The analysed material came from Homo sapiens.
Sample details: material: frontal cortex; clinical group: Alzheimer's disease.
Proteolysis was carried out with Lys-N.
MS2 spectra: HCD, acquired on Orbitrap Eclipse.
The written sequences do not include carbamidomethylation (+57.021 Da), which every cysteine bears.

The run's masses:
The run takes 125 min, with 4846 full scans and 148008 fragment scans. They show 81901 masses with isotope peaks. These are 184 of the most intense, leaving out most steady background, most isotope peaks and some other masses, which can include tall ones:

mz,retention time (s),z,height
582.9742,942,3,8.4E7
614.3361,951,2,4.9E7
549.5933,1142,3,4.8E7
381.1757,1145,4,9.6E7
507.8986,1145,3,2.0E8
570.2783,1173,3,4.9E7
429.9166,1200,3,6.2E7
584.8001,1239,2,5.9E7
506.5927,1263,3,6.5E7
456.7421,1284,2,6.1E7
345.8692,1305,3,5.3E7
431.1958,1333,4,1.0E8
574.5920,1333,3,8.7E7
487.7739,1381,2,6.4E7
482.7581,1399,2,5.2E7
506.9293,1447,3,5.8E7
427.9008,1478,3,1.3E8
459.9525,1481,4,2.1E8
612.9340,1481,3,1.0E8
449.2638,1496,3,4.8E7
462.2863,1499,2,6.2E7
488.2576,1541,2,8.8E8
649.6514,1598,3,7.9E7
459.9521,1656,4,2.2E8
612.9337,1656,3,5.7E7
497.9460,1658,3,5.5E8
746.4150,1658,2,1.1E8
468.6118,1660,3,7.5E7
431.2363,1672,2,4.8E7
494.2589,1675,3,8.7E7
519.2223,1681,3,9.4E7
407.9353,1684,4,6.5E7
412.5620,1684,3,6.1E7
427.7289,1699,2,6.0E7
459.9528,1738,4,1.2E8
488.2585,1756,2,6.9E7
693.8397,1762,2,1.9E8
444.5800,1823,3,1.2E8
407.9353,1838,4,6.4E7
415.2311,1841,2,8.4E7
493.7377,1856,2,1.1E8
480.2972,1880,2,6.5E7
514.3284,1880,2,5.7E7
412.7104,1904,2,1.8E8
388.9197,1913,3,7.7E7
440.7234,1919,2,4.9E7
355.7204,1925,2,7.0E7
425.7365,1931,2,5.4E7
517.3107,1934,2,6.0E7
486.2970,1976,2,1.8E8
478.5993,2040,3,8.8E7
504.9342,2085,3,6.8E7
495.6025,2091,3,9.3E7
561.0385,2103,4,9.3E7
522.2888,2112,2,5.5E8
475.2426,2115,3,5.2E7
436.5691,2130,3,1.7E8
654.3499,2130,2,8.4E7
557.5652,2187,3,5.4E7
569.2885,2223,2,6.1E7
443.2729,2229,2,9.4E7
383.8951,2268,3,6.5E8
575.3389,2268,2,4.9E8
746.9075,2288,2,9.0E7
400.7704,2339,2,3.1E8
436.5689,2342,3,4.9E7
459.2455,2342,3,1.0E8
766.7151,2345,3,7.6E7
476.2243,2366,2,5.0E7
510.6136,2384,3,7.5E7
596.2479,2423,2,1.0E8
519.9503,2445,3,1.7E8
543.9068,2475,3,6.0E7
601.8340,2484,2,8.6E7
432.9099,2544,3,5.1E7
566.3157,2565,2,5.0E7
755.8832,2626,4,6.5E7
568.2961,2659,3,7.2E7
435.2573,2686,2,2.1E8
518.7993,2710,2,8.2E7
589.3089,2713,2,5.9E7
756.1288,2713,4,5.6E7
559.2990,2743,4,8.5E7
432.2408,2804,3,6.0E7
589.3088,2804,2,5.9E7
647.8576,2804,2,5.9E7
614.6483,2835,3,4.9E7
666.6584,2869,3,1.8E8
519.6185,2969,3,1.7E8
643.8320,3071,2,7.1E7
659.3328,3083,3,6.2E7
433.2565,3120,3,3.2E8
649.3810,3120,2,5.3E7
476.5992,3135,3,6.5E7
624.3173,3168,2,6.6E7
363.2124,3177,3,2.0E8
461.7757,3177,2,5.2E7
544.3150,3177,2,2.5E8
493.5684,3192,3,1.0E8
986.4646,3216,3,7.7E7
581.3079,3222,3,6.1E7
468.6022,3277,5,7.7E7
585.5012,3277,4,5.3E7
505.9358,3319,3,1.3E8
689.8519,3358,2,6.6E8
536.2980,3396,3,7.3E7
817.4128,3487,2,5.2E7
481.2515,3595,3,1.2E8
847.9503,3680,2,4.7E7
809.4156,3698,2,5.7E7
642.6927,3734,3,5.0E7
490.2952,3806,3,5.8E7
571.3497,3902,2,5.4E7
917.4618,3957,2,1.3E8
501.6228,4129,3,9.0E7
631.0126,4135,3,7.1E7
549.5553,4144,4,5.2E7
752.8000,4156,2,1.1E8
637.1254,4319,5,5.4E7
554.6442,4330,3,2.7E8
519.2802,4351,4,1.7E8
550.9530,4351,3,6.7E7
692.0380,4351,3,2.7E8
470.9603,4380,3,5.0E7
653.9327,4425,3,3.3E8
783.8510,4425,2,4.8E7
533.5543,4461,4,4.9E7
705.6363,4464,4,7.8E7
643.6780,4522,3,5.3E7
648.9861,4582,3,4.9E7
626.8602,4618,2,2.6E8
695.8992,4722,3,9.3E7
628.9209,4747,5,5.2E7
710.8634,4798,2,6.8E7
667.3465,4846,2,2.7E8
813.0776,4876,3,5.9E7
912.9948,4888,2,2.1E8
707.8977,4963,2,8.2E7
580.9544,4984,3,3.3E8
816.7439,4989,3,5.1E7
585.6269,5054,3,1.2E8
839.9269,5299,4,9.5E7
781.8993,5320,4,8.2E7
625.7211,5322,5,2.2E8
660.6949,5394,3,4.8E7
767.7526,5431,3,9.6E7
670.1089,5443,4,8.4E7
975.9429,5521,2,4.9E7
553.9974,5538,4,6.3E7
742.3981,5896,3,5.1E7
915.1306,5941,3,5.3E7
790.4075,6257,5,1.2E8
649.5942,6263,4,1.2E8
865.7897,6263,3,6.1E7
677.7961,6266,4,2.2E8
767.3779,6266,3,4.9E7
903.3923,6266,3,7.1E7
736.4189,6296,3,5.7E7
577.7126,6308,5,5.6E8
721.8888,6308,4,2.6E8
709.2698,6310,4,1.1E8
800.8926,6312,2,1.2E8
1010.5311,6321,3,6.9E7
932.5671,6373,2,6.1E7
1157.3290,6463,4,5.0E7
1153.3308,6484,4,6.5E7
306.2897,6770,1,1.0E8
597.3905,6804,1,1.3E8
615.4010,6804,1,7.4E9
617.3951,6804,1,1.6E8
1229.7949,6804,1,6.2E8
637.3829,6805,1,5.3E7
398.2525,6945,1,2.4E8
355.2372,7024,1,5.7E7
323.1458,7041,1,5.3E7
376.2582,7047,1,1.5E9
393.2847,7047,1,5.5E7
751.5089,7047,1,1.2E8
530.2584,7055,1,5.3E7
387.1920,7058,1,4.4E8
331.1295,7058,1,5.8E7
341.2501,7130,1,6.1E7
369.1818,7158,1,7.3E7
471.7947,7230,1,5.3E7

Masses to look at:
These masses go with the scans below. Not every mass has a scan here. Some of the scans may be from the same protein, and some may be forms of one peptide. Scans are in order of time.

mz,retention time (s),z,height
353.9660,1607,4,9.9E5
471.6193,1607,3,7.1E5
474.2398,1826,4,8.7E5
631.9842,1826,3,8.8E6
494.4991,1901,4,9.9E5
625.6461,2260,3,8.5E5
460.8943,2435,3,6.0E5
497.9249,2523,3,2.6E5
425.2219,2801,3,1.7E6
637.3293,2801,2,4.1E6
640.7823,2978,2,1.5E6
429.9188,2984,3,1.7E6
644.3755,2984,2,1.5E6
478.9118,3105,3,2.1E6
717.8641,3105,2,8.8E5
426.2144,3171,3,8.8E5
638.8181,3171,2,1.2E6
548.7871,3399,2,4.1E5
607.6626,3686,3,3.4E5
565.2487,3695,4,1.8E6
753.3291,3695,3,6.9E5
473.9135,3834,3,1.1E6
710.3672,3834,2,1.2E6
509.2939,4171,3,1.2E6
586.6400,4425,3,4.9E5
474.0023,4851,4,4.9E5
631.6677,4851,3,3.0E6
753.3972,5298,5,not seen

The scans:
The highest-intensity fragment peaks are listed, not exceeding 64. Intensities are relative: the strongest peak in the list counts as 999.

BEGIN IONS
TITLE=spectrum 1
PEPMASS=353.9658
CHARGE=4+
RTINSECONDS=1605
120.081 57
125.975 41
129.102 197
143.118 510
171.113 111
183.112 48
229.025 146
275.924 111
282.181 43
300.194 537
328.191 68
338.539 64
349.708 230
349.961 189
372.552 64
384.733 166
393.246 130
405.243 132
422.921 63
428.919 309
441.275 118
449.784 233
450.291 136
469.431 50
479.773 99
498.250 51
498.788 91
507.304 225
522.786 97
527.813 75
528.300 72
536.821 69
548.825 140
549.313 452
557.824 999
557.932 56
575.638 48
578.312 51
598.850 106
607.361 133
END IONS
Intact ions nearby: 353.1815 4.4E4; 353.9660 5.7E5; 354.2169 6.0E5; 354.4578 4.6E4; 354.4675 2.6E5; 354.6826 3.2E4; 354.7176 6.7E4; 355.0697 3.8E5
Peptide candidates: {"KAVTDLLGRRQR": "very strong"}
Source protein: Actin nucleation-promoting factor WASL (WASL, O00401)
Peak assignments: 143.118 [AV-CO internal]; 171.113 [AV internal]; 183.112 [b2-NH3]; 282.181 [b3-NH3]; 300.194 [y7³⁺]; 328.191 [y5-NH3²⁺]; 338.539 [y8³⁺]; 349.708 [precursor-NH3⁴⁺]; 349.961 [precursor-NH3⁴⁺ M+1]; 384.733 [y6-NH3²⁺]; 393.246 [y6²⁺]; 405.243 [y10³⁺]; 428.919 [y11³⁺]; 441.275 [y7-NH3²⁺]; 449.784 [y7²⁺]; 498.250 [b5-NH3]; 498.788 [y8-NH3²⁺]; 507.304 [y8²⁺]; 548.825 [y9-H2O²⁺]; 549.313 [y9-NH3²⁺]; 557.824 [y9²⁺]; 598.850 [y10-NH3²⁺]; 607.361 [y10²⁺]

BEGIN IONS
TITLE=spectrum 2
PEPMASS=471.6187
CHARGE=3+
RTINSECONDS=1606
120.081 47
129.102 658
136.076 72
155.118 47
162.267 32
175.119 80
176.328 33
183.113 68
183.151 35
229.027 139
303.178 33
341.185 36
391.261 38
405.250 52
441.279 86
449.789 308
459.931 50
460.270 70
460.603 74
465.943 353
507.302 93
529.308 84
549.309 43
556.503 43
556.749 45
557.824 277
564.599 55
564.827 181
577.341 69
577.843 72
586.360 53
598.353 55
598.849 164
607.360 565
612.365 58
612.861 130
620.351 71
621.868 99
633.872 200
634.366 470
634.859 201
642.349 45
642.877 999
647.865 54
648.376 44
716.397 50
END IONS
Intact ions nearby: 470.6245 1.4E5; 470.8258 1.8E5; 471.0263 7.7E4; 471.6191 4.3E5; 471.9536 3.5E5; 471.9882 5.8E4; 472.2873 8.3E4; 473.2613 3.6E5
The same neutral mass as scan 1, at another charge and at about the same time. The peaks in common include that scan's y7²⁺, y8²⁺, y9²⁺ and y10²⁺.
Peptide candidates: {"KAVTDLLGRRQR": "very strong"}
Source protein: Actin nucleation-promoting factor WASL (WASL, O00401)
Peak assignments: 175.119 [y1]; 183.113 [b2-NH3]; 303.178 [y2]; 441.279 [y7-NH3²⁺]; 449.789 [y7²⁺]; 465.943 [precursor-NH3³⁺]; 507.302 [y8²⁺]; 549.309 [y9-NH3²⁺]; 557.824 [y9²⁺]; 598.353 [y4-NH3]; 598.849 [y10-NH3²⁺]; 607.360 [y10²⁺]; 633.872 [y11-H2O²⁺]; 634.366 [y11-NH3²⁺]; 642.877 [y11²⁺]

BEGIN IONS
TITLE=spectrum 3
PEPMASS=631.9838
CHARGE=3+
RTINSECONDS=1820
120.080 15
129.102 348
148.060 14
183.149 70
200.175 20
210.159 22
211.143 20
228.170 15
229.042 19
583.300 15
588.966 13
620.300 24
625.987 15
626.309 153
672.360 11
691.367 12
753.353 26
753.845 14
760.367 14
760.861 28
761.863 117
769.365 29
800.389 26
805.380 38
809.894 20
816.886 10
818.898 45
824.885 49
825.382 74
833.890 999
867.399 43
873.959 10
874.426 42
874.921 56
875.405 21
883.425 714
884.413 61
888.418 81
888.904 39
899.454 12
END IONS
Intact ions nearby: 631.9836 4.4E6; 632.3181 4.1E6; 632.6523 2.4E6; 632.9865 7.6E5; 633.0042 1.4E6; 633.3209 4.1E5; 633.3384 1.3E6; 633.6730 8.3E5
Peptide candidates: {"KVGSPSSRIDRTNFSNE": "strong"}
Source protein: Acylphosphatase-2 (ACYP2, P14621)
Peak assignments: 120.080 [F immonium]; 148.060 [y1]; 200.175 [a2]; 210.159 [b2-H2O]; 211.143 [b2-NH3]; 228.170 [b2]; 625.987 [precursor-H2O³⁺]; 626.309 [y10²⁺]; 691.367 [b13-NH3²⁺]; 753.353 [y13-NH3²⁺]; 761.863 [y13²⁺]; 805.380 [y14²⁺]; 824.885 [y15-H2O²⁺]; 825.382 [y15-NH3²⁺]; 833.890 [y15²⁺]; 867.399 [y7]; 873.959 [b16²⁺]; 874.426 [y16-H2O²⁺]; 874.921 [y16-NH3²⁺]; 883.425 [y16²⁺]

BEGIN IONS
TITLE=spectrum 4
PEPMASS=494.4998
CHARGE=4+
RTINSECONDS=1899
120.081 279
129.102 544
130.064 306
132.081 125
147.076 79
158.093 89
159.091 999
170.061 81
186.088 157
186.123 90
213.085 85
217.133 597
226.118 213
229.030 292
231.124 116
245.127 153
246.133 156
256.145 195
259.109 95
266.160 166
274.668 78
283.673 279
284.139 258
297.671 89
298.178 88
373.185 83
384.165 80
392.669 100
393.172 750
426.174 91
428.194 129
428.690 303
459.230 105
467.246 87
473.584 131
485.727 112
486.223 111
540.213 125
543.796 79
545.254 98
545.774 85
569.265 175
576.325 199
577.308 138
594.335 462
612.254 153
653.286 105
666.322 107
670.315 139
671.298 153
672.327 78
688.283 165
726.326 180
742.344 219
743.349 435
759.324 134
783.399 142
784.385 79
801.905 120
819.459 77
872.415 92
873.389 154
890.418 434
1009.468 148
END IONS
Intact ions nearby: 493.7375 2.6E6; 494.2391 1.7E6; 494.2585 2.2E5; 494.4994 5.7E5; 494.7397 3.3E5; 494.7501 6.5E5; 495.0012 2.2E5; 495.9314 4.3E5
Peptide candidates: {"KHQTVPQNTGGKNPDPWA": "strong"}
Source protein: Serotransferrin (TF, P02787)
Peak assignments: 159.091 [W immonium]; 266.160 [b2]; 297.671 [b5²⁺]; 373.185 [y3]; 467.246 [b8²⁺]; 576.325 [b5-H2O]; 577.308 [b5-NH3]; 594.335 [b5]; 801.905 [b15²⁺]; 819.459 [b7]

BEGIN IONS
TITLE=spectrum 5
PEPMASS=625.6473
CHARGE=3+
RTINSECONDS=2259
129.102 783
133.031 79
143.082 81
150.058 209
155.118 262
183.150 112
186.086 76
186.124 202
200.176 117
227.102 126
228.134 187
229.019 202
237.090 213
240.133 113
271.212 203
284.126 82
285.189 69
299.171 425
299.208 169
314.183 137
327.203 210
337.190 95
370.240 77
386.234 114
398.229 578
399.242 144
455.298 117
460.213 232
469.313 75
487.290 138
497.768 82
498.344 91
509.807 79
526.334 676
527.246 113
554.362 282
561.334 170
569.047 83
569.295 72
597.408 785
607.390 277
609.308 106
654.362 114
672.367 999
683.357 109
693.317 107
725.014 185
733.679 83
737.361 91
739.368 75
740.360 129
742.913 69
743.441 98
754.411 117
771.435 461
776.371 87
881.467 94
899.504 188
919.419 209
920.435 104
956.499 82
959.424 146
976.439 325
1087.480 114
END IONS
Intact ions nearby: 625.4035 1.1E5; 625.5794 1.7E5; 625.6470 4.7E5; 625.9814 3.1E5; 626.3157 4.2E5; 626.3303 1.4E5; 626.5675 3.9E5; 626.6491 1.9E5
Peptide candidates: {"KGTVTGQVQGPEDKVNSM": "very strong"}
Source protein: Acylphosphatase-2 (ACYP2, P14621)
Peak assignments: 150.058 [y1]; 186.124 [b2]; 237.090 [y2]; 284.126 [GPE internal]; 386.234 [b4]; 460.213 [y8²⁺]; 487.290 [b5]; 569.295 [PEDKV internal]; 654.362 [b7-H2O]; 672.367 [b7]; 693.317 [y6]; 743.441 [a8]; 754.411 [b8-NH3]; 771.435 [b8]; 899.504 [b9]; 919.419 [y8]; 959.424 [y9-NH3]; 976.439 [y9]; 1087.480 [y10-NH3]

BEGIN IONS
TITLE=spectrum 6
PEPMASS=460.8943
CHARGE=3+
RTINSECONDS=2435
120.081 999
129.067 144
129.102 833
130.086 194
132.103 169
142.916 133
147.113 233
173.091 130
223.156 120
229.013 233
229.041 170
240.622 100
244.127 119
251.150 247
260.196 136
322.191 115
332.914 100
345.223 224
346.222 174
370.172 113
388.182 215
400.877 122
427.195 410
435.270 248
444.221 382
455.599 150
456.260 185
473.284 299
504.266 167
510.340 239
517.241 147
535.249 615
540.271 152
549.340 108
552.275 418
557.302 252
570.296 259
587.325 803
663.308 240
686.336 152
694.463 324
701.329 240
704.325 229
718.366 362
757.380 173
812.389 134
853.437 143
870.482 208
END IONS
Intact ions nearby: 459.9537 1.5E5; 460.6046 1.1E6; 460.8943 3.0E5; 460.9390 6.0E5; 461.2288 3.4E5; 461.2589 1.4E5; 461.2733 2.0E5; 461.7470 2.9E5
Peptide candidates: {"KDSGFQMNQLRG": "very strong"}
Source protein: Serotransferrin (TF, P02787)
Peak assignments: 120.081 [F immonium]; 244.127 [b2]; 345.223 [y3]; 370.172 [b4-H2O]; 388.182 [b4]; 456.260 [y4-NH3]; 473.284 [y4]; 517.241 [b5-H2O]; 535.249 [b5]; 570.296 [y5-NH3]; 587.325 [y5]; 663.308 [b6]; 718.366 [y6]
Another precursor seems to contribute: KGSGNLEAIHIIK, charge 3, m/z 460.60; its peaks: 147.113 [y1]; 260.196 [y2]; 444.221 [b5]; 510.340 [y4]; 557.302 [b6]; 694.463 [y6]; 757.380 [b8]

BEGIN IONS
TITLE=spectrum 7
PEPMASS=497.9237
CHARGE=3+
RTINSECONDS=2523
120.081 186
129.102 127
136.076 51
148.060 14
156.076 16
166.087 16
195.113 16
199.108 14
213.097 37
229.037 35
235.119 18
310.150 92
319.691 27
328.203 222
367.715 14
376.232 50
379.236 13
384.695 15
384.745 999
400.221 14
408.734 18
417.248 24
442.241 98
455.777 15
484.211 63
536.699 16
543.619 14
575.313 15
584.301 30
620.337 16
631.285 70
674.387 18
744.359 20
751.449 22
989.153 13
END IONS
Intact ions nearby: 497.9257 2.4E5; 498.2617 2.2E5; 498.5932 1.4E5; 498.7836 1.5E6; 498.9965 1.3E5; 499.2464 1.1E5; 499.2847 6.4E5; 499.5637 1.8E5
Peptide candidates: {"KSKEFQLFSSPHG": "very strong"}
Source protein: Serotransferrin (TF, P02787)
Peak assignments: 120.081 [F immonium]; 199.108 [b2-NH3]; 213.097 [y2]; 310.150 [y3]; 484.211 [y5]; 620.337 [b5]; 631.285 [y6]; 744.359 [y7]

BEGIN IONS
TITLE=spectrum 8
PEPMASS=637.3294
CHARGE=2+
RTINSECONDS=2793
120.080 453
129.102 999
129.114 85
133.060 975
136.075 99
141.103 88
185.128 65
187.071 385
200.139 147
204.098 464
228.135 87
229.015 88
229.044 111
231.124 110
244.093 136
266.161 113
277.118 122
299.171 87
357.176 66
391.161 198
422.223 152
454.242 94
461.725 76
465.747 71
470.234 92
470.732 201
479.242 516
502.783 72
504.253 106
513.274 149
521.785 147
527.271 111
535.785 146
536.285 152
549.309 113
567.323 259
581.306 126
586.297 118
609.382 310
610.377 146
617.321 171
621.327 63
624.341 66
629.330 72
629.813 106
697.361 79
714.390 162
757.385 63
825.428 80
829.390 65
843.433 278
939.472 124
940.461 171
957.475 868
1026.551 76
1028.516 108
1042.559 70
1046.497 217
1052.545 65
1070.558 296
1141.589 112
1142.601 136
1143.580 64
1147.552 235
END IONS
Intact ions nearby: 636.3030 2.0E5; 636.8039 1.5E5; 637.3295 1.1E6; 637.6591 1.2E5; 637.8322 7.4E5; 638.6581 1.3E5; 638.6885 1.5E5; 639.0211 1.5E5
Peptide candidates: {"KHSTIFENLAN": "very strong"}
Source protein: Serotransferrin (TF, P02787)
Peak assignments: 120.080 [F immonium]; 133.060 [y1]; 185.128 [LA internal]; 187.071 [y2-NH3]; 200.139 [NL-CO internal]; 204.098 [y2]; 228.135 [NL internal]; 244.093 [EN internal]; 266.161 [b2]; 277.118 [FE internal]; 299.171 [y3-H2O]; 357.176 [ENL internal]; 391.161 [FEN internal]; 422.223 [b7²⁺]; 454.242 [b4]; 470.234 [b8-H2O²⁺]; 470.732 [b8-NH3²⁺]; 479.242 [b8²⁺]; 527.271 [b9-NH3²⁺]; 535.785 [b9²⁺]; 536.285 [b9²⁺ M+1]; 549.309 [b5-H2O]; 567.323 [b5]; 697.361 [b6-NH3]; 714.390 [b6]; 825.428 [b7-H2O]; 843.433 [b7]; 939.472 [b8-H2O]; 957.475 [b8]; 1042.559 [a9]; 1052.545 [b9-H2O]; 1070.558 [b9]; 1141.589 [b10]; 1142.601 [b10 M+1]

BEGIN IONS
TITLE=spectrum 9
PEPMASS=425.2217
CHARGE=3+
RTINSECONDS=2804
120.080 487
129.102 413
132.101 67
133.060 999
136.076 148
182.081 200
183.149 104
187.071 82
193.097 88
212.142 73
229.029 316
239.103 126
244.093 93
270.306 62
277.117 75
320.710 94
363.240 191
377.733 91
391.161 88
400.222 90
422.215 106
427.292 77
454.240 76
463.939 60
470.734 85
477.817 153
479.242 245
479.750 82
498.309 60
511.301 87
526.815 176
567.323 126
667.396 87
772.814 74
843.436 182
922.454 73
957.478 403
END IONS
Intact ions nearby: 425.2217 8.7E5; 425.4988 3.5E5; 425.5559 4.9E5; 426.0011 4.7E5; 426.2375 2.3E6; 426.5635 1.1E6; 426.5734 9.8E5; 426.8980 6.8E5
The same neutral mass as scan 8, at another charge and at about the same time. Shared peaks include that scan's b4, b5, b7, b8, b8²⁺ and y1.
Peptide candidates: {"KHSTIFENLAN": "very strong"}
Source protein: Serotransferrin (TF, P02787)
Peak assignments: 120.080 [F immonium]; 133.060 [y1]; 187.071 [y2-NH3]; 244.093 [EN internal]; 277.117 [FE internal]; 391.161 [FEN internal]; 454.240 [b4]; 479.242 [b8²⁺]; 567.323 [b5]; 843.436 [b7]; 957.478 [b8]

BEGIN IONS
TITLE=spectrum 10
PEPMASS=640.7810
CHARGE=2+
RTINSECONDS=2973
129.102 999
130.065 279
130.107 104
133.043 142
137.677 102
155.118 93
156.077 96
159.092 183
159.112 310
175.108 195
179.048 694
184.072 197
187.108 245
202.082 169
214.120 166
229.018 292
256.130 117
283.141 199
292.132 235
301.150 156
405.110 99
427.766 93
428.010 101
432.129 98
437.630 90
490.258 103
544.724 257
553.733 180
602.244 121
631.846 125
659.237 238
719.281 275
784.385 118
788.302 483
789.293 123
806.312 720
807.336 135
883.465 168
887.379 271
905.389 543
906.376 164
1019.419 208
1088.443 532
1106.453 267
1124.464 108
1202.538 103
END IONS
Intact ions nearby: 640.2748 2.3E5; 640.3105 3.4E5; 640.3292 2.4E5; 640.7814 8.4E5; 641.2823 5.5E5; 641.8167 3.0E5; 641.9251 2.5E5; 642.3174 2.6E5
Peptide candidates: {"KCDEWSVNSVG": "very strong"}
Source protein: Serotransferrin (TF, P02787)
Peak assignments: 133.043 [C(cam) immonium]; 159.092 [W immonium]; 175.108 [y2]; 283.141 [SVN-H2O internal]; 301.150 [SVN internal]; 405.110 [CDE internal]; 544.724 [b9-H2O²⁺]; 553.733 [b9²⁺]; 719.281 [b5]; 788.302 [b6-H2O]; 789.293 [b6-NH3]; 806.312 [b6]; 887.379 [b7-H2O]; 905.389 [b7]; 1019.419 [b8]; 1088.443 [b9-H2O]; 1106.453 [b9]

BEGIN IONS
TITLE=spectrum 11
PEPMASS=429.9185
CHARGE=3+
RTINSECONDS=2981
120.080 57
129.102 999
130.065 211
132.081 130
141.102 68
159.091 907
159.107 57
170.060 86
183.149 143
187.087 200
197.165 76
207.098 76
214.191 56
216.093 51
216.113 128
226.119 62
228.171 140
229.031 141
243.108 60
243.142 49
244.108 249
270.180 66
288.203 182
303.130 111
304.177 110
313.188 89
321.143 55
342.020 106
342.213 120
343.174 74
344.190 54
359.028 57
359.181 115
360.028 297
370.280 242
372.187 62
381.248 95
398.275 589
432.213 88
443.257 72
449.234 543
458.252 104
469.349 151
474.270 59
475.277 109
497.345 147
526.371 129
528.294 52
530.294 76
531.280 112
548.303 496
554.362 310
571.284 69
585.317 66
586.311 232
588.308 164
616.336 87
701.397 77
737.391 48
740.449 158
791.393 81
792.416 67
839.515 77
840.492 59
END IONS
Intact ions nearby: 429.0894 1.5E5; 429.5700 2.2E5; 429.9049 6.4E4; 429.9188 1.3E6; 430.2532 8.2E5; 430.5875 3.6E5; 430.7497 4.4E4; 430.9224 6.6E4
Peptide candidates: {"KIGVVGWVKNTS": "very strong"}
Source protein: Acylphosphatase-2 (ACYP2, P14621)
Peak assignments: 141.102 [b3-H2O²⁺]; 159.091 [W immonium]; 207.098 [y2]; 214.191 [a2]; 216.113 [y4-H2O²⁺]; 228.171 [VK internal]; 244.108 [GW internal]; 270.180 [IGV internal]; 303.130 [y3-H2O]; 313.188 [GVVG internal]; 321.143 [y3]; 342.213 [VKN internal]; 343.174 [VGW internal]; 344.190 [KNT internal]; 359.181 [y6-NH3²⁺]; 370.280 [a4]; 381.248 [b4-NH3]; 398.275 [b4]; 432.213 [y4-NH3]; 449.234 [y4]; 469.349 [a5]; 497.345 [b5]; 526.371 [a6]; 528.294 [WVKN internal]; 530.294 [y5-H2O]; 531.280 [y5-NH3]; 548.303 [y5]; 554.362 [b6]; 740.449 [b7]; 791.393 [y7]; 839.515 [b8]

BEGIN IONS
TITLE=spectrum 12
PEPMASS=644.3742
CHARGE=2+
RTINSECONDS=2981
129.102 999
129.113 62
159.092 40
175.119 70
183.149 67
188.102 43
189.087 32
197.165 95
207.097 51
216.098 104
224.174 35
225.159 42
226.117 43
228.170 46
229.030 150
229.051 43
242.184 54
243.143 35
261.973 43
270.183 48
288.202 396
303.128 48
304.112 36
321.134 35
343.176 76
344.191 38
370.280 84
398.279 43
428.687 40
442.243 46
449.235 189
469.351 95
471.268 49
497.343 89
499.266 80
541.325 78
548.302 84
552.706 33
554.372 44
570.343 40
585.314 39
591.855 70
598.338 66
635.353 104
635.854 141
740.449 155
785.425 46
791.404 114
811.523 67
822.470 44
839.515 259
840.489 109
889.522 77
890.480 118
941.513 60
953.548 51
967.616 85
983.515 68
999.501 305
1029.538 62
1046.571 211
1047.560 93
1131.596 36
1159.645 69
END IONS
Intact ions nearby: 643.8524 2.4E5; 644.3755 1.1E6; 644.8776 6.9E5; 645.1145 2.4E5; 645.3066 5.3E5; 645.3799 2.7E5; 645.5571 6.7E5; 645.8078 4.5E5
Same neutral mass as scan 11, in a different charge state and at about the same time. Recurring here: scan 11's b5, b6, b7, b8, y2, y4, y5 and y7.
Peptide candidates: {"KIGVVGWVKNTS": "very strong"}
Source protein: Acylphosphatase-2 (ACYP2, P14621)
Peak assignments: 159.092 [W immonium]; 189.087 [y2-H2O]; 207.097 [y2]; 224.174 [b2-H2O]; 225.159 [b2-NH3]; 242.184 [b2]; 270.183 [IGV internal]; 303.128 [y3-H2O]; 304.112 [y3-NH3]; 343.176 [VGW internal]; 344.191 [KNT internal]; 370.280 [a4]; 398.279 [b4]; 442.243 [VVGW internal]; 449.235 [y4]; 469.351 [a5]; 497.343 [b5]; 541.325 [b10²⁺]; 548.302 [y5]; 554.372 [b6]; 591.855 [b11²⁺]; 635.854 [precursor-NH3²⁺]; 740.449 [b7]; 791.404 [y7]; 811.523 [a8]; 839.515 [b8]; 890.480 [y8]; 967.616 [b9]; 1029.538 [y10-NH3]; 1046.571 [y10]; 1159.645 [y11]

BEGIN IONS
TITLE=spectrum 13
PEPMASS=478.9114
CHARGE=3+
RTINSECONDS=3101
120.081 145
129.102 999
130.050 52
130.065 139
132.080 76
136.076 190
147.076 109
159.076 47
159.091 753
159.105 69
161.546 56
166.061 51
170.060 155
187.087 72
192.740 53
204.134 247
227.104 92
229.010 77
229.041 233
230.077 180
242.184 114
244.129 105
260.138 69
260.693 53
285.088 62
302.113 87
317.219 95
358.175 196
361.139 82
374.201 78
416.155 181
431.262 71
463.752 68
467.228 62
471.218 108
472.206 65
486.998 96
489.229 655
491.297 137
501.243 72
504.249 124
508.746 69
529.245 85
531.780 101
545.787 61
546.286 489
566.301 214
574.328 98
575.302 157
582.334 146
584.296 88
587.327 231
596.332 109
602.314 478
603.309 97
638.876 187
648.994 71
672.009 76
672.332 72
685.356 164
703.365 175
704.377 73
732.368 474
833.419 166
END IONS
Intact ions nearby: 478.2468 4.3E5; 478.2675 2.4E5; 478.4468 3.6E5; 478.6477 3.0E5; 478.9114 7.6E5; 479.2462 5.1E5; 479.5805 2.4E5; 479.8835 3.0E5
Peptide candidates: {"KSASDLTWDNLKG": "very strong"}
Source protein: Serotransferrin (TF, P02787)
Peak assignments: 159.076 [SA internal]; 159.091 [W immonium]; 204.134 [y2]; 230.077 [DN internal]; 242.184 [LK internal]; 302.113 [WD internal]; 317.219 [y3]; 358.175 [y6-NH3²⁺]; 374.201 [b4]; 416.155 [WDN internal]; 431.262 [y4]; 471.218 [b5-H2O]; 472.206 [b5-NH3]; 489.229 [b5]; 546.286 [y5]; 584.296 [b6-H2O]; 602.314 [b6]; 685.356 [b7-H2O]; 703.365 [b7]; 732.368 [y6]; 833.419 [y7]

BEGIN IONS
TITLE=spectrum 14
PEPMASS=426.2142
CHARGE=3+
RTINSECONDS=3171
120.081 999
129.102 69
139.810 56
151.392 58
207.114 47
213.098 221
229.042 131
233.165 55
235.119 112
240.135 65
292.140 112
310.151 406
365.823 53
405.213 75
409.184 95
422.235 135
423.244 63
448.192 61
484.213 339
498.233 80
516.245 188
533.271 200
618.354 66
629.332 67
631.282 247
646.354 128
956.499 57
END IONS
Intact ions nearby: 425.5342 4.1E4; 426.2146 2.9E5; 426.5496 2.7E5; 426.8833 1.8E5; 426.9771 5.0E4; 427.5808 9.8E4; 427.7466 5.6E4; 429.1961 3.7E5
Relative to scan 7, this peptide measures about 215.13 Da lighter. The peaks in common include scan 7's y2, y3, y5 and y6. Shifted by that mass: scan 7's b5 to 405.213 (b3 here).
Peptide candidates: {"KEFQLFSSPHG": "very strong"}
Source protein: Serotransferrin (TF, P02787)
Peak assignments: 120.081 [F immonium]; 213.098 [y2]; 235.119 [PH internal]; 240.135 [b2-H2O]; 292.140 [y3-H2O]; 310.151 [y3]; 405.213 [b3]; 409.184 [SSPH internal]; 484.213 [y5]; 516.245 [b4-NH3]; 533.271 [b4]; 629.332 [b5-NH3]; 631.282 [y6]; 646.354 [b5]

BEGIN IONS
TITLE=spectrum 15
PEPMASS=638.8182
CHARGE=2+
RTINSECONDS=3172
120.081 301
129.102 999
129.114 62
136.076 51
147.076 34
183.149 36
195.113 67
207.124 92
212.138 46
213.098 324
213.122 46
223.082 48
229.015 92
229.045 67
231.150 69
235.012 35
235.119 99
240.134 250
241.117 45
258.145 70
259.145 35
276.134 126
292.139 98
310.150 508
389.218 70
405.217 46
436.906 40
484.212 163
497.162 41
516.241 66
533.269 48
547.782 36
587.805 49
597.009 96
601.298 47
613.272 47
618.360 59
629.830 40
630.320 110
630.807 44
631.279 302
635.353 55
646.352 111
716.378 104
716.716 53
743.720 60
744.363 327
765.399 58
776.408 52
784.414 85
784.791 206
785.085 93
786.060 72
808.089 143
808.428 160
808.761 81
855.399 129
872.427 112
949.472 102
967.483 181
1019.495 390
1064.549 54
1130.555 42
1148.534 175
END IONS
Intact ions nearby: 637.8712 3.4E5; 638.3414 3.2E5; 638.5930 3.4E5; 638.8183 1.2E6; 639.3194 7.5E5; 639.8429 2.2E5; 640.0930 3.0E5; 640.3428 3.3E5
The same neutral mass as scan 14, at another charge and at about the same time. Recurring here: scan 14's b3, b4, b5, y2, y3, y5 and y6.
Peptide candidates: {"KEFQLFSSPHG": "very strong"}
Source protein: Serotransferrin (TF, P02787)
Peak assignments: 120.081 [F immonium]; 207.124 [PH-CO internal]; 213.098 [y2]; 235.119 [PH internal]; 240.134 [b2-H2O]; 241.117 [b2-NH3]; 258.145 [b2]; 276.134 [FQ internal]; 292.139 [y3-H2O]; 310.150 [y3]; 389.218 [FQL internal]; 405.217 [b3]; 484.212 [y5]; 516.241 [b4-NH3]; 533.269 [b4]; 601.298 [b10²⁺]; 613.272 [y6-H2O]; 618.360 [a5]; 631.279 [y6]; 646.352 [b5]; 744.363 [y7]; 776.408 [b6-NH3]; 855.399 [y8-NH3]; 872.427 [y8]; 949.472 [b8-H2O]; 967.483 [b8]; 1019.495 [y9]; 1064.549 [b9]; 1148.534 [y10]

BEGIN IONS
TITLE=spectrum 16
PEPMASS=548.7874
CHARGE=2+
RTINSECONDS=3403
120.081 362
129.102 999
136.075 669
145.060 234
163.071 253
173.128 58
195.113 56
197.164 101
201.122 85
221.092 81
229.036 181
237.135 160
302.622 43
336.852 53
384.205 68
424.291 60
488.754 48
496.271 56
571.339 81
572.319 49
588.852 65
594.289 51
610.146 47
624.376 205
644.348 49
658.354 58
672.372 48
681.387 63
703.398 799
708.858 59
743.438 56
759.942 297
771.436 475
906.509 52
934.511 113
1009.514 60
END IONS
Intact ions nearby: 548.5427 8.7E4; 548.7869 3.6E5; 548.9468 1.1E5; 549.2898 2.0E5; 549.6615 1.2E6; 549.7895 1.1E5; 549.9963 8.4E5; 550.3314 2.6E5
Peptide candidates: {"KPVVAEFYGS": "very strong"}
Source protein: Serotransferrin (TF, P02787)
Peak assignments: 120.081 [F immonium]; 136.075 [Y immonium]; 145.060 [y2-H2O]; 163.071 [y2]; 424.291 [b4]; 496.271 [b9²⁺]; 624.376 [b6]; 771.436 [b7]; 906.509 [a8]; 934.511 [b8]

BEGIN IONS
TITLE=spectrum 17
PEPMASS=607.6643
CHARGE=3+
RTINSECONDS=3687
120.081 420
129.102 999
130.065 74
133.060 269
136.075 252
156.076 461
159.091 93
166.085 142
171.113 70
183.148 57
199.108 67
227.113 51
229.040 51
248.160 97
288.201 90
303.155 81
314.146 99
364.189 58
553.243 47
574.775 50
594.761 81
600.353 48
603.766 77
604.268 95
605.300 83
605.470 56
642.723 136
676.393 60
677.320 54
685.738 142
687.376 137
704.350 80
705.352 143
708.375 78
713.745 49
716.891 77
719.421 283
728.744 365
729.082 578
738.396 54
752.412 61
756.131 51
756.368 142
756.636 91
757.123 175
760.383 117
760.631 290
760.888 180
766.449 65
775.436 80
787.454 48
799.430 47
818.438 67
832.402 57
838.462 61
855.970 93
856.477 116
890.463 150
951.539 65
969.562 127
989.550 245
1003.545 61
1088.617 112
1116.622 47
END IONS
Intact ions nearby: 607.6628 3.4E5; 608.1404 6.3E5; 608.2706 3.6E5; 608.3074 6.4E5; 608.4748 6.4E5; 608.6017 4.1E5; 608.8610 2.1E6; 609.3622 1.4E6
Peptide candidates: {"KDAYQVILDGVKGGTKE": "strong"}
Source protein: Apoptosis inhibitor 5 (API5, Q9BZZ5)
Peak assignments: 136.075 [Y immonium]; 705.352 [b6]; 775.436 [y8]; 818.438 [b7]; 890.463 [y9]; 1003.545 [y10]; 1116.622 [y11]

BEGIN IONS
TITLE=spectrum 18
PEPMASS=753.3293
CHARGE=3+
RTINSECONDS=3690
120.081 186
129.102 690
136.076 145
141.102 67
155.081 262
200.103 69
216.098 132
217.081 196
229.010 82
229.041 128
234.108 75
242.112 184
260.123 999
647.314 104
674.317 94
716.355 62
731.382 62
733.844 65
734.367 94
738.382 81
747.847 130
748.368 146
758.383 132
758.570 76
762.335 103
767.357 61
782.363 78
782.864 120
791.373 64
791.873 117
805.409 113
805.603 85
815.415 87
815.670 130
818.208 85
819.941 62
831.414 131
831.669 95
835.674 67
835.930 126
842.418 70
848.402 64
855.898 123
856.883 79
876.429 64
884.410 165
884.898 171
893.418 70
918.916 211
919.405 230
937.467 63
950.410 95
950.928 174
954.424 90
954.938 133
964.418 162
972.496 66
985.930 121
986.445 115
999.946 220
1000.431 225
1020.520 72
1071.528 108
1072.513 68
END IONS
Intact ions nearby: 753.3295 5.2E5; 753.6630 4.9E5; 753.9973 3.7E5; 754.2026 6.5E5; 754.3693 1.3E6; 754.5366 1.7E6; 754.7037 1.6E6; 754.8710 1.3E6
Peptide candidates: {"KINHCRFDEFFSEGCAPGS": "strong"}
Source protein: Serotransferrin (TF, P02787)
Peak assignments: 120.081 [F immonium]; 242.112 [y3-H2O]; 260.123 [y3]; 674.317 [b10²⁺]; 747.847 [b11²⁺]; 782.363 [b12-H2O²⁺]; 782.864 [b12-NH3²⁺]; 791.373 [b12²⁺]; 791.873 [b12²⁺ M+1]; 855.898 [b13²⁺]; 884.410 [b14²⁺]; 964.418 [b15²⁺]; 999.946 [b16²⁺]; 1071.528 [b8]

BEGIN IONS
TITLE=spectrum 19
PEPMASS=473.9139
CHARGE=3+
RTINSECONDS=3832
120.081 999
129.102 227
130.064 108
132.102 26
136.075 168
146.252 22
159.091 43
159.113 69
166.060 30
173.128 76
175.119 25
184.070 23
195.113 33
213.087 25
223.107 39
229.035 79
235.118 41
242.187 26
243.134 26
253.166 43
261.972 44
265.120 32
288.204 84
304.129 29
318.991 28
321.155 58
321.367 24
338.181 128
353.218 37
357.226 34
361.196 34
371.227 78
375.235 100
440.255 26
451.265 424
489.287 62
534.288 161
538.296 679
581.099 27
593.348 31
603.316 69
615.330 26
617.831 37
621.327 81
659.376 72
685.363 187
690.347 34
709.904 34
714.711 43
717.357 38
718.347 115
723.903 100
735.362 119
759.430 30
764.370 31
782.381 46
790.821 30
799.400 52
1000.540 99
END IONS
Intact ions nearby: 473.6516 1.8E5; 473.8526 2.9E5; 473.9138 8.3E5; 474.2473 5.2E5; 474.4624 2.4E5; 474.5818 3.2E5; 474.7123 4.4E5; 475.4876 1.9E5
Peptide candidates: {"KLEYSNFSIRY": "very strong"}
Source protein: Acylphosphatase-2 (ACYP2, P14621)
Peak assignments: 120.081 [F immonium]; 136.075 [Y immonium]; 242.187 [b2]; 243.134 [LE internal]; 321.155 [y2-NH3]; 338.181 [y2]; 353.218 [b3-H2O]; 371.227 [b3]; 451.265 [y3]; 534.288 [b4]; 538.296 [y4]; 603.316 [b5-H2O]; 621.327 [b5]; 685.363 [y5]; 717.357 [b6-H2O]; 718.347 [b6-NH3]; 735.362 [b6]; 782.381 [y6-NH3]; 799.400 [y6]

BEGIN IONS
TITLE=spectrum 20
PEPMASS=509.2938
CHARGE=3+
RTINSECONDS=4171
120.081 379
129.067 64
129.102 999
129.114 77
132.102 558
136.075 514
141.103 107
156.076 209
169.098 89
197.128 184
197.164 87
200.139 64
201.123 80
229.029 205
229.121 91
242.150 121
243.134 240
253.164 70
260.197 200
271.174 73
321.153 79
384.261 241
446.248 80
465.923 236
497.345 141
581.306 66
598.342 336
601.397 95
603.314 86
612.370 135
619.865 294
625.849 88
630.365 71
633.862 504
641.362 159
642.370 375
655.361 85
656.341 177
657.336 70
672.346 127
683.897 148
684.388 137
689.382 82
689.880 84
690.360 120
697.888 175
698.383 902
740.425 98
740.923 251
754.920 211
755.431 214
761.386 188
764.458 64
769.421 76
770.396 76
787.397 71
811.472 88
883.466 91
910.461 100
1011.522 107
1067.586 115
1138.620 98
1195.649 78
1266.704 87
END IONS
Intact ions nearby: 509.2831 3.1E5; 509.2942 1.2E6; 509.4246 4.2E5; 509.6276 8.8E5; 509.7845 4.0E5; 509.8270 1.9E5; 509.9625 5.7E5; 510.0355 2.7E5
Peptide candidates: {"KAALLDQIREGAQL": "very strong"}
Source protein: Actin nucleation-promoting factor WASL (WASL, O00401)
Peak assignments: 129.114 [R immonium]; 132.102 [y1]; 200.139 [b2]; 242.150 [y2-H2O]; 243.134 [y2-NH3]; 253.164 [b3-H2O]; 271.174 [b3]; 384.261 [b4]; 497.345 [b5]; 598.342 [b11²⁺]; 612.370 [b6]; 633.862 [b12²⁺]; 655.361 [y6-H2O]; 656.341 [y6-NH3]; 689.382 [b13-NH3²⁺]; 689.880 [b13-NH3²⁺ M+1]; 697.888 [b13²⁺]; 740.425 [b7]; 769.421 [y7-NH3]; 1011.522 [y9-H2O]; 1266.704 [b12]

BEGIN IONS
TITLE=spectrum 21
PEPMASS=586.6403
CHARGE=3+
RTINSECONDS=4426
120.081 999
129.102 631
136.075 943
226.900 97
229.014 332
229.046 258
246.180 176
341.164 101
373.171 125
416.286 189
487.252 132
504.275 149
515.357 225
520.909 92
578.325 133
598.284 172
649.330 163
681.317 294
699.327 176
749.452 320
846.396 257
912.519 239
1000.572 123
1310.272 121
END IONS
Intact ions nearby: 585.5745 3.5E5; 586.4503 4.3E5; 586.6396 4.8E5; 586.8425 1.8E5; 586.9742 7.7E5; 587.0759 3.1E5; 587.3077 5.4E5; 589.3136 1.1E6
Peptide candidates: {"KEDPQTFYYAVAVVK": "very strong"}
Source protein: Serotransferrin (TF, P02787)
Peak assignments: 120.081 [F immonium]; 129.102 [y1-H2O]; 136.075 [Y immonium]; 246.180 [y2]; 341.164 [b6-H2O²⁺]; 373.171 [b3]; 416.286 [y4]; 515.357 [y5]; 598.284 [b5]; 681.317 [b6-H2O]; 699.327 [b6]; 749.452 [y7]; 846.396 [b7]; 912.519 [y8]

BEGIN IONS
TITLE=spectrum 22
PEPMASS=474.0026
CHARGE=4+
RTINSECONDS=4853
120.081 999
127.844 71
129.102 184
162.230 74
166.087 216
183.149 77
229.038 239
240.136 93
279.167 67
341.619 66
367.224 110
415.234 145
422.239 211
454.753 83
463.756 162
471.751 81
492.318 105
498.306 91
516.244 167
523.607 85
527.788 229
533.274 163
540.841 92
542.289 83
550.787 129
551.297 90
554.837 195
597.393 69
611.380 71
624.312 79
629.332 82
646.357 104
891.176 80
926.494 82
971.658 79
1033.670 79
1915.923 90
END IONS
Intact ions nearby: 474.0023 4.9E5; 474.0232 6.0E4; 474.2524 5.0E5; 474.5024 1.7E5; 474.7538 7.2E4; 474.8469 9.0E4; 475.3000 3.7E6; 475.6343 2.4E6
Compared with scan 15, this peptide measures about 616.36 Da heavier. Recurring here: that scan's b4 and b5. Moved by the same mass: scan 15's y3 to 926.494 (y8 here).
Peptide candidates: {"KEFQLFSSPHGKDLLF": "strong"}
Source protein: Serotransferrin (TF, P02787)
Peak assignments: 120.081 [F immonium]; 166.087 [y1]; 240.136 [b2-H2O]; 279.167 [y2]; 415.234 [y7²⁺]; 454.753 [y8-H2O²⁺]; 463.756 [y8²⁺]; 516.244 [b4-NH3]; 533.274 [b4]; 550.787 [y10²⁺]; 624.312 [y11²⁺]; 629.332 [b5-NH3]; 646.357 [b5]; 926.494 [y8]

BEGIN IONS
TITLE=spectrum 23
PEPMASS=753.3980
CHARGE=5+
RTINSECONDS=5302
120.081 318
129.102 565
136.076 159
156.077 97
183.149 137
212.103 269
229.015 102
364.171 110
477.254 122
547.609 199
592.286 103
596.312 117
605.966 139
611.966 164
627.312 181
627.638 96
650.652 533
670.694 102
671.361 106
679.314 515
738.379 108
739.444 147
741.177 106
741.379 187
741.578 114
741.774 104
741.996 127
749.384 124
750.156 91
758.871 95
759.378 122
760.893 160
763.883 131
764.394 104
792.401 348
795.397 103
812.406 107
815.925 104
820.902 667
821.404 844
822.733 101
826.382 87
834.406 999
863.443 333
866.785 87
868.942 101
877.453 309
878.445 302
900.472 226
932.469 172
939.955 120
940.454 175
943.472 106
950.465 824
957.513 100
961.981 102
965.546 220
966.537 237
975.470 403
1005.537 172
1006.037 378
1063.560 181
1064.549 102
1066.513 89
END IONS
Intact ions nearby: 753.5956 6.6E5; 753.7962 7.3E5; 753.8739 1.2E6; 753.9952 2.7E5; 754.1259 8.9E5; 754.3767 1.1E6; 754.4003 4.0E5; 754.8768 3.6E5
Peptide candidates: {"KKSCHTGLGRSAGWNIPIGLLYCDLPEPRKPLE": "strong"}
Source protein: Serotransferrin (TF, P02787)
Peak assignments: 129.102 [b2²⁺]; 136.076 [Y immonium]; 547.609 [b15³⁺]; 670.694 [y17³⁺]; 739.444 [y6]; 758.871 [y12²⁺]; 759.378 [y12²⁺ M+1]; 763.883 [b14²⁺]; 812.406 [b15-NH3²⁺]; 820.902 [b15²⁺]; 821.404 [b15²⁺ M+1]; 863.443 [y14-NH3²⁺]; 868.942 [b16-NH3²⁺]; 877.453 [b16²⁺]; 900.472 [y15²⁺]; 965.546 [y8]; 1005.537 [y17²⁺]; 1006.037 [y17²⁺ M+1]
Another precursor seems to contribute: KVADALTNAVAHVDDM(ox)PNALSALSDLHAH, charge 4, m/z 753.87; its peaks: 156.077 [y1]; 364.171 [y3]; 477.254 [y4]; 592.286 [y5]; 679.314 [y6]; 792.401 [y7]; 950.465 [y9]

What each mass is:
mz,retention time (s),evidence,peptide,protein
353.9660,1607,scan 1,KAVTDLLGRRQR,WASL
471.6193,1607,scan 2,KAVTDLLGRRQR,WASL
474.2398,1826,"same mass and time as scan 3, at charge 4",KVGSPSSRIDRTNFSNE,ACYP2
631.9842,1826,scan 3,KVGSPSSRIDRTNFSNE,ACYP2
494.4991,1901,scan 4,KHQTVPQNTGGKNPDPWA,TF
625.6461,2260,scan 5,KGTVTGQVQGPEDKVNSM,ACYP2
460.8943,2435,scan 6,KDSGFQMNQLRG,TF
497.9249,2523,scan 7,KSKEFQLFSSPHG,TF
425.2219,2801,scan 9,KHSTIFENLAN,TF
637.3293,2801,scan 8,KHSTIFENLAN,TF
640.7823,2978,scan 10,KCDEWSVNSVG,TF
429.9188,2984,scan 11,KIGVVGWVKNTS,ACYP2
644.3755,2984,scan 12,KIGVVGWVKNTS,ACYP2
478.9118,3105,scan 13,KSASDLTWDNLKG,TF
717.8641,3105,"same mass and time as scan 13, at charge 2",KSASDLTWDNLKG,TF
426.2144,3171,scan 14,KEFQLFSSPHG,TF
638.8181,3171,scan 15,KEFQLFSSPHG,TF
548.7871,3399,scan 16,KPVVAEFYGS,TF
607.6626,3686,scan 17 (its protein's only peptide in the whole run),KDAYQVILDGVKGGTKE,API5 (rests on one peptide)
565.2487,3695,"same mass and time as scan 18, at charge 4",KINHCRFDEFFSEGCAPGS,TF
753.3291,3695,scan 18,KINHCRFDEFFSEGCAPGS,TF
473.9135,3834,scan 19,KLEYSNFSIRY,ACYP2
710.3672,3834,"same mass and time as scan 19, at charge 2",KLEYSNFSIRY,ACYP2
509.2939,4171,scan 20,KAALLDQIREGAQL,WASL
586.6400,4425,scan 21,KEDPQTFYYAVAVVK,TF
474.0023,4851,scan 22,KEFQLFSSPHGKDLLF,TF
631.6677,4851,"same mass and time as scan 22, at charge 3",KEFQLFSSPHGKDLLF,TF
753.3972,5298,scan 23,KKSCHTGLGRSAGWNIPIGLLYCDLPEPRKPLE,TF

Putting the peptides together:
- Scans 1, 2 and 20: 2 peptides of Actin nucleation-promoting factor WASL (WASL, O00401). These scans cover residues 132-143 and 406-419 of its 505 residues.
- Scans 3, 5, 11, 12 and 19: 4 peptides of Acylphosphatase-2 (ACYP2, P14621). These scans cover residues 33-62, 68-84 and 89-99 of its 99 residues.
- Scans 4, 6, 7, 8, 9, 10, 13, 14, 15, 16, 18, 21, 22 and 23: 12 peptides of Serotransferrin (TF, P02787). These scans cover residues 97-166, 225-235, 297-314, 373-383, 453-465, 489-507 and 553-570 of its 698 residues.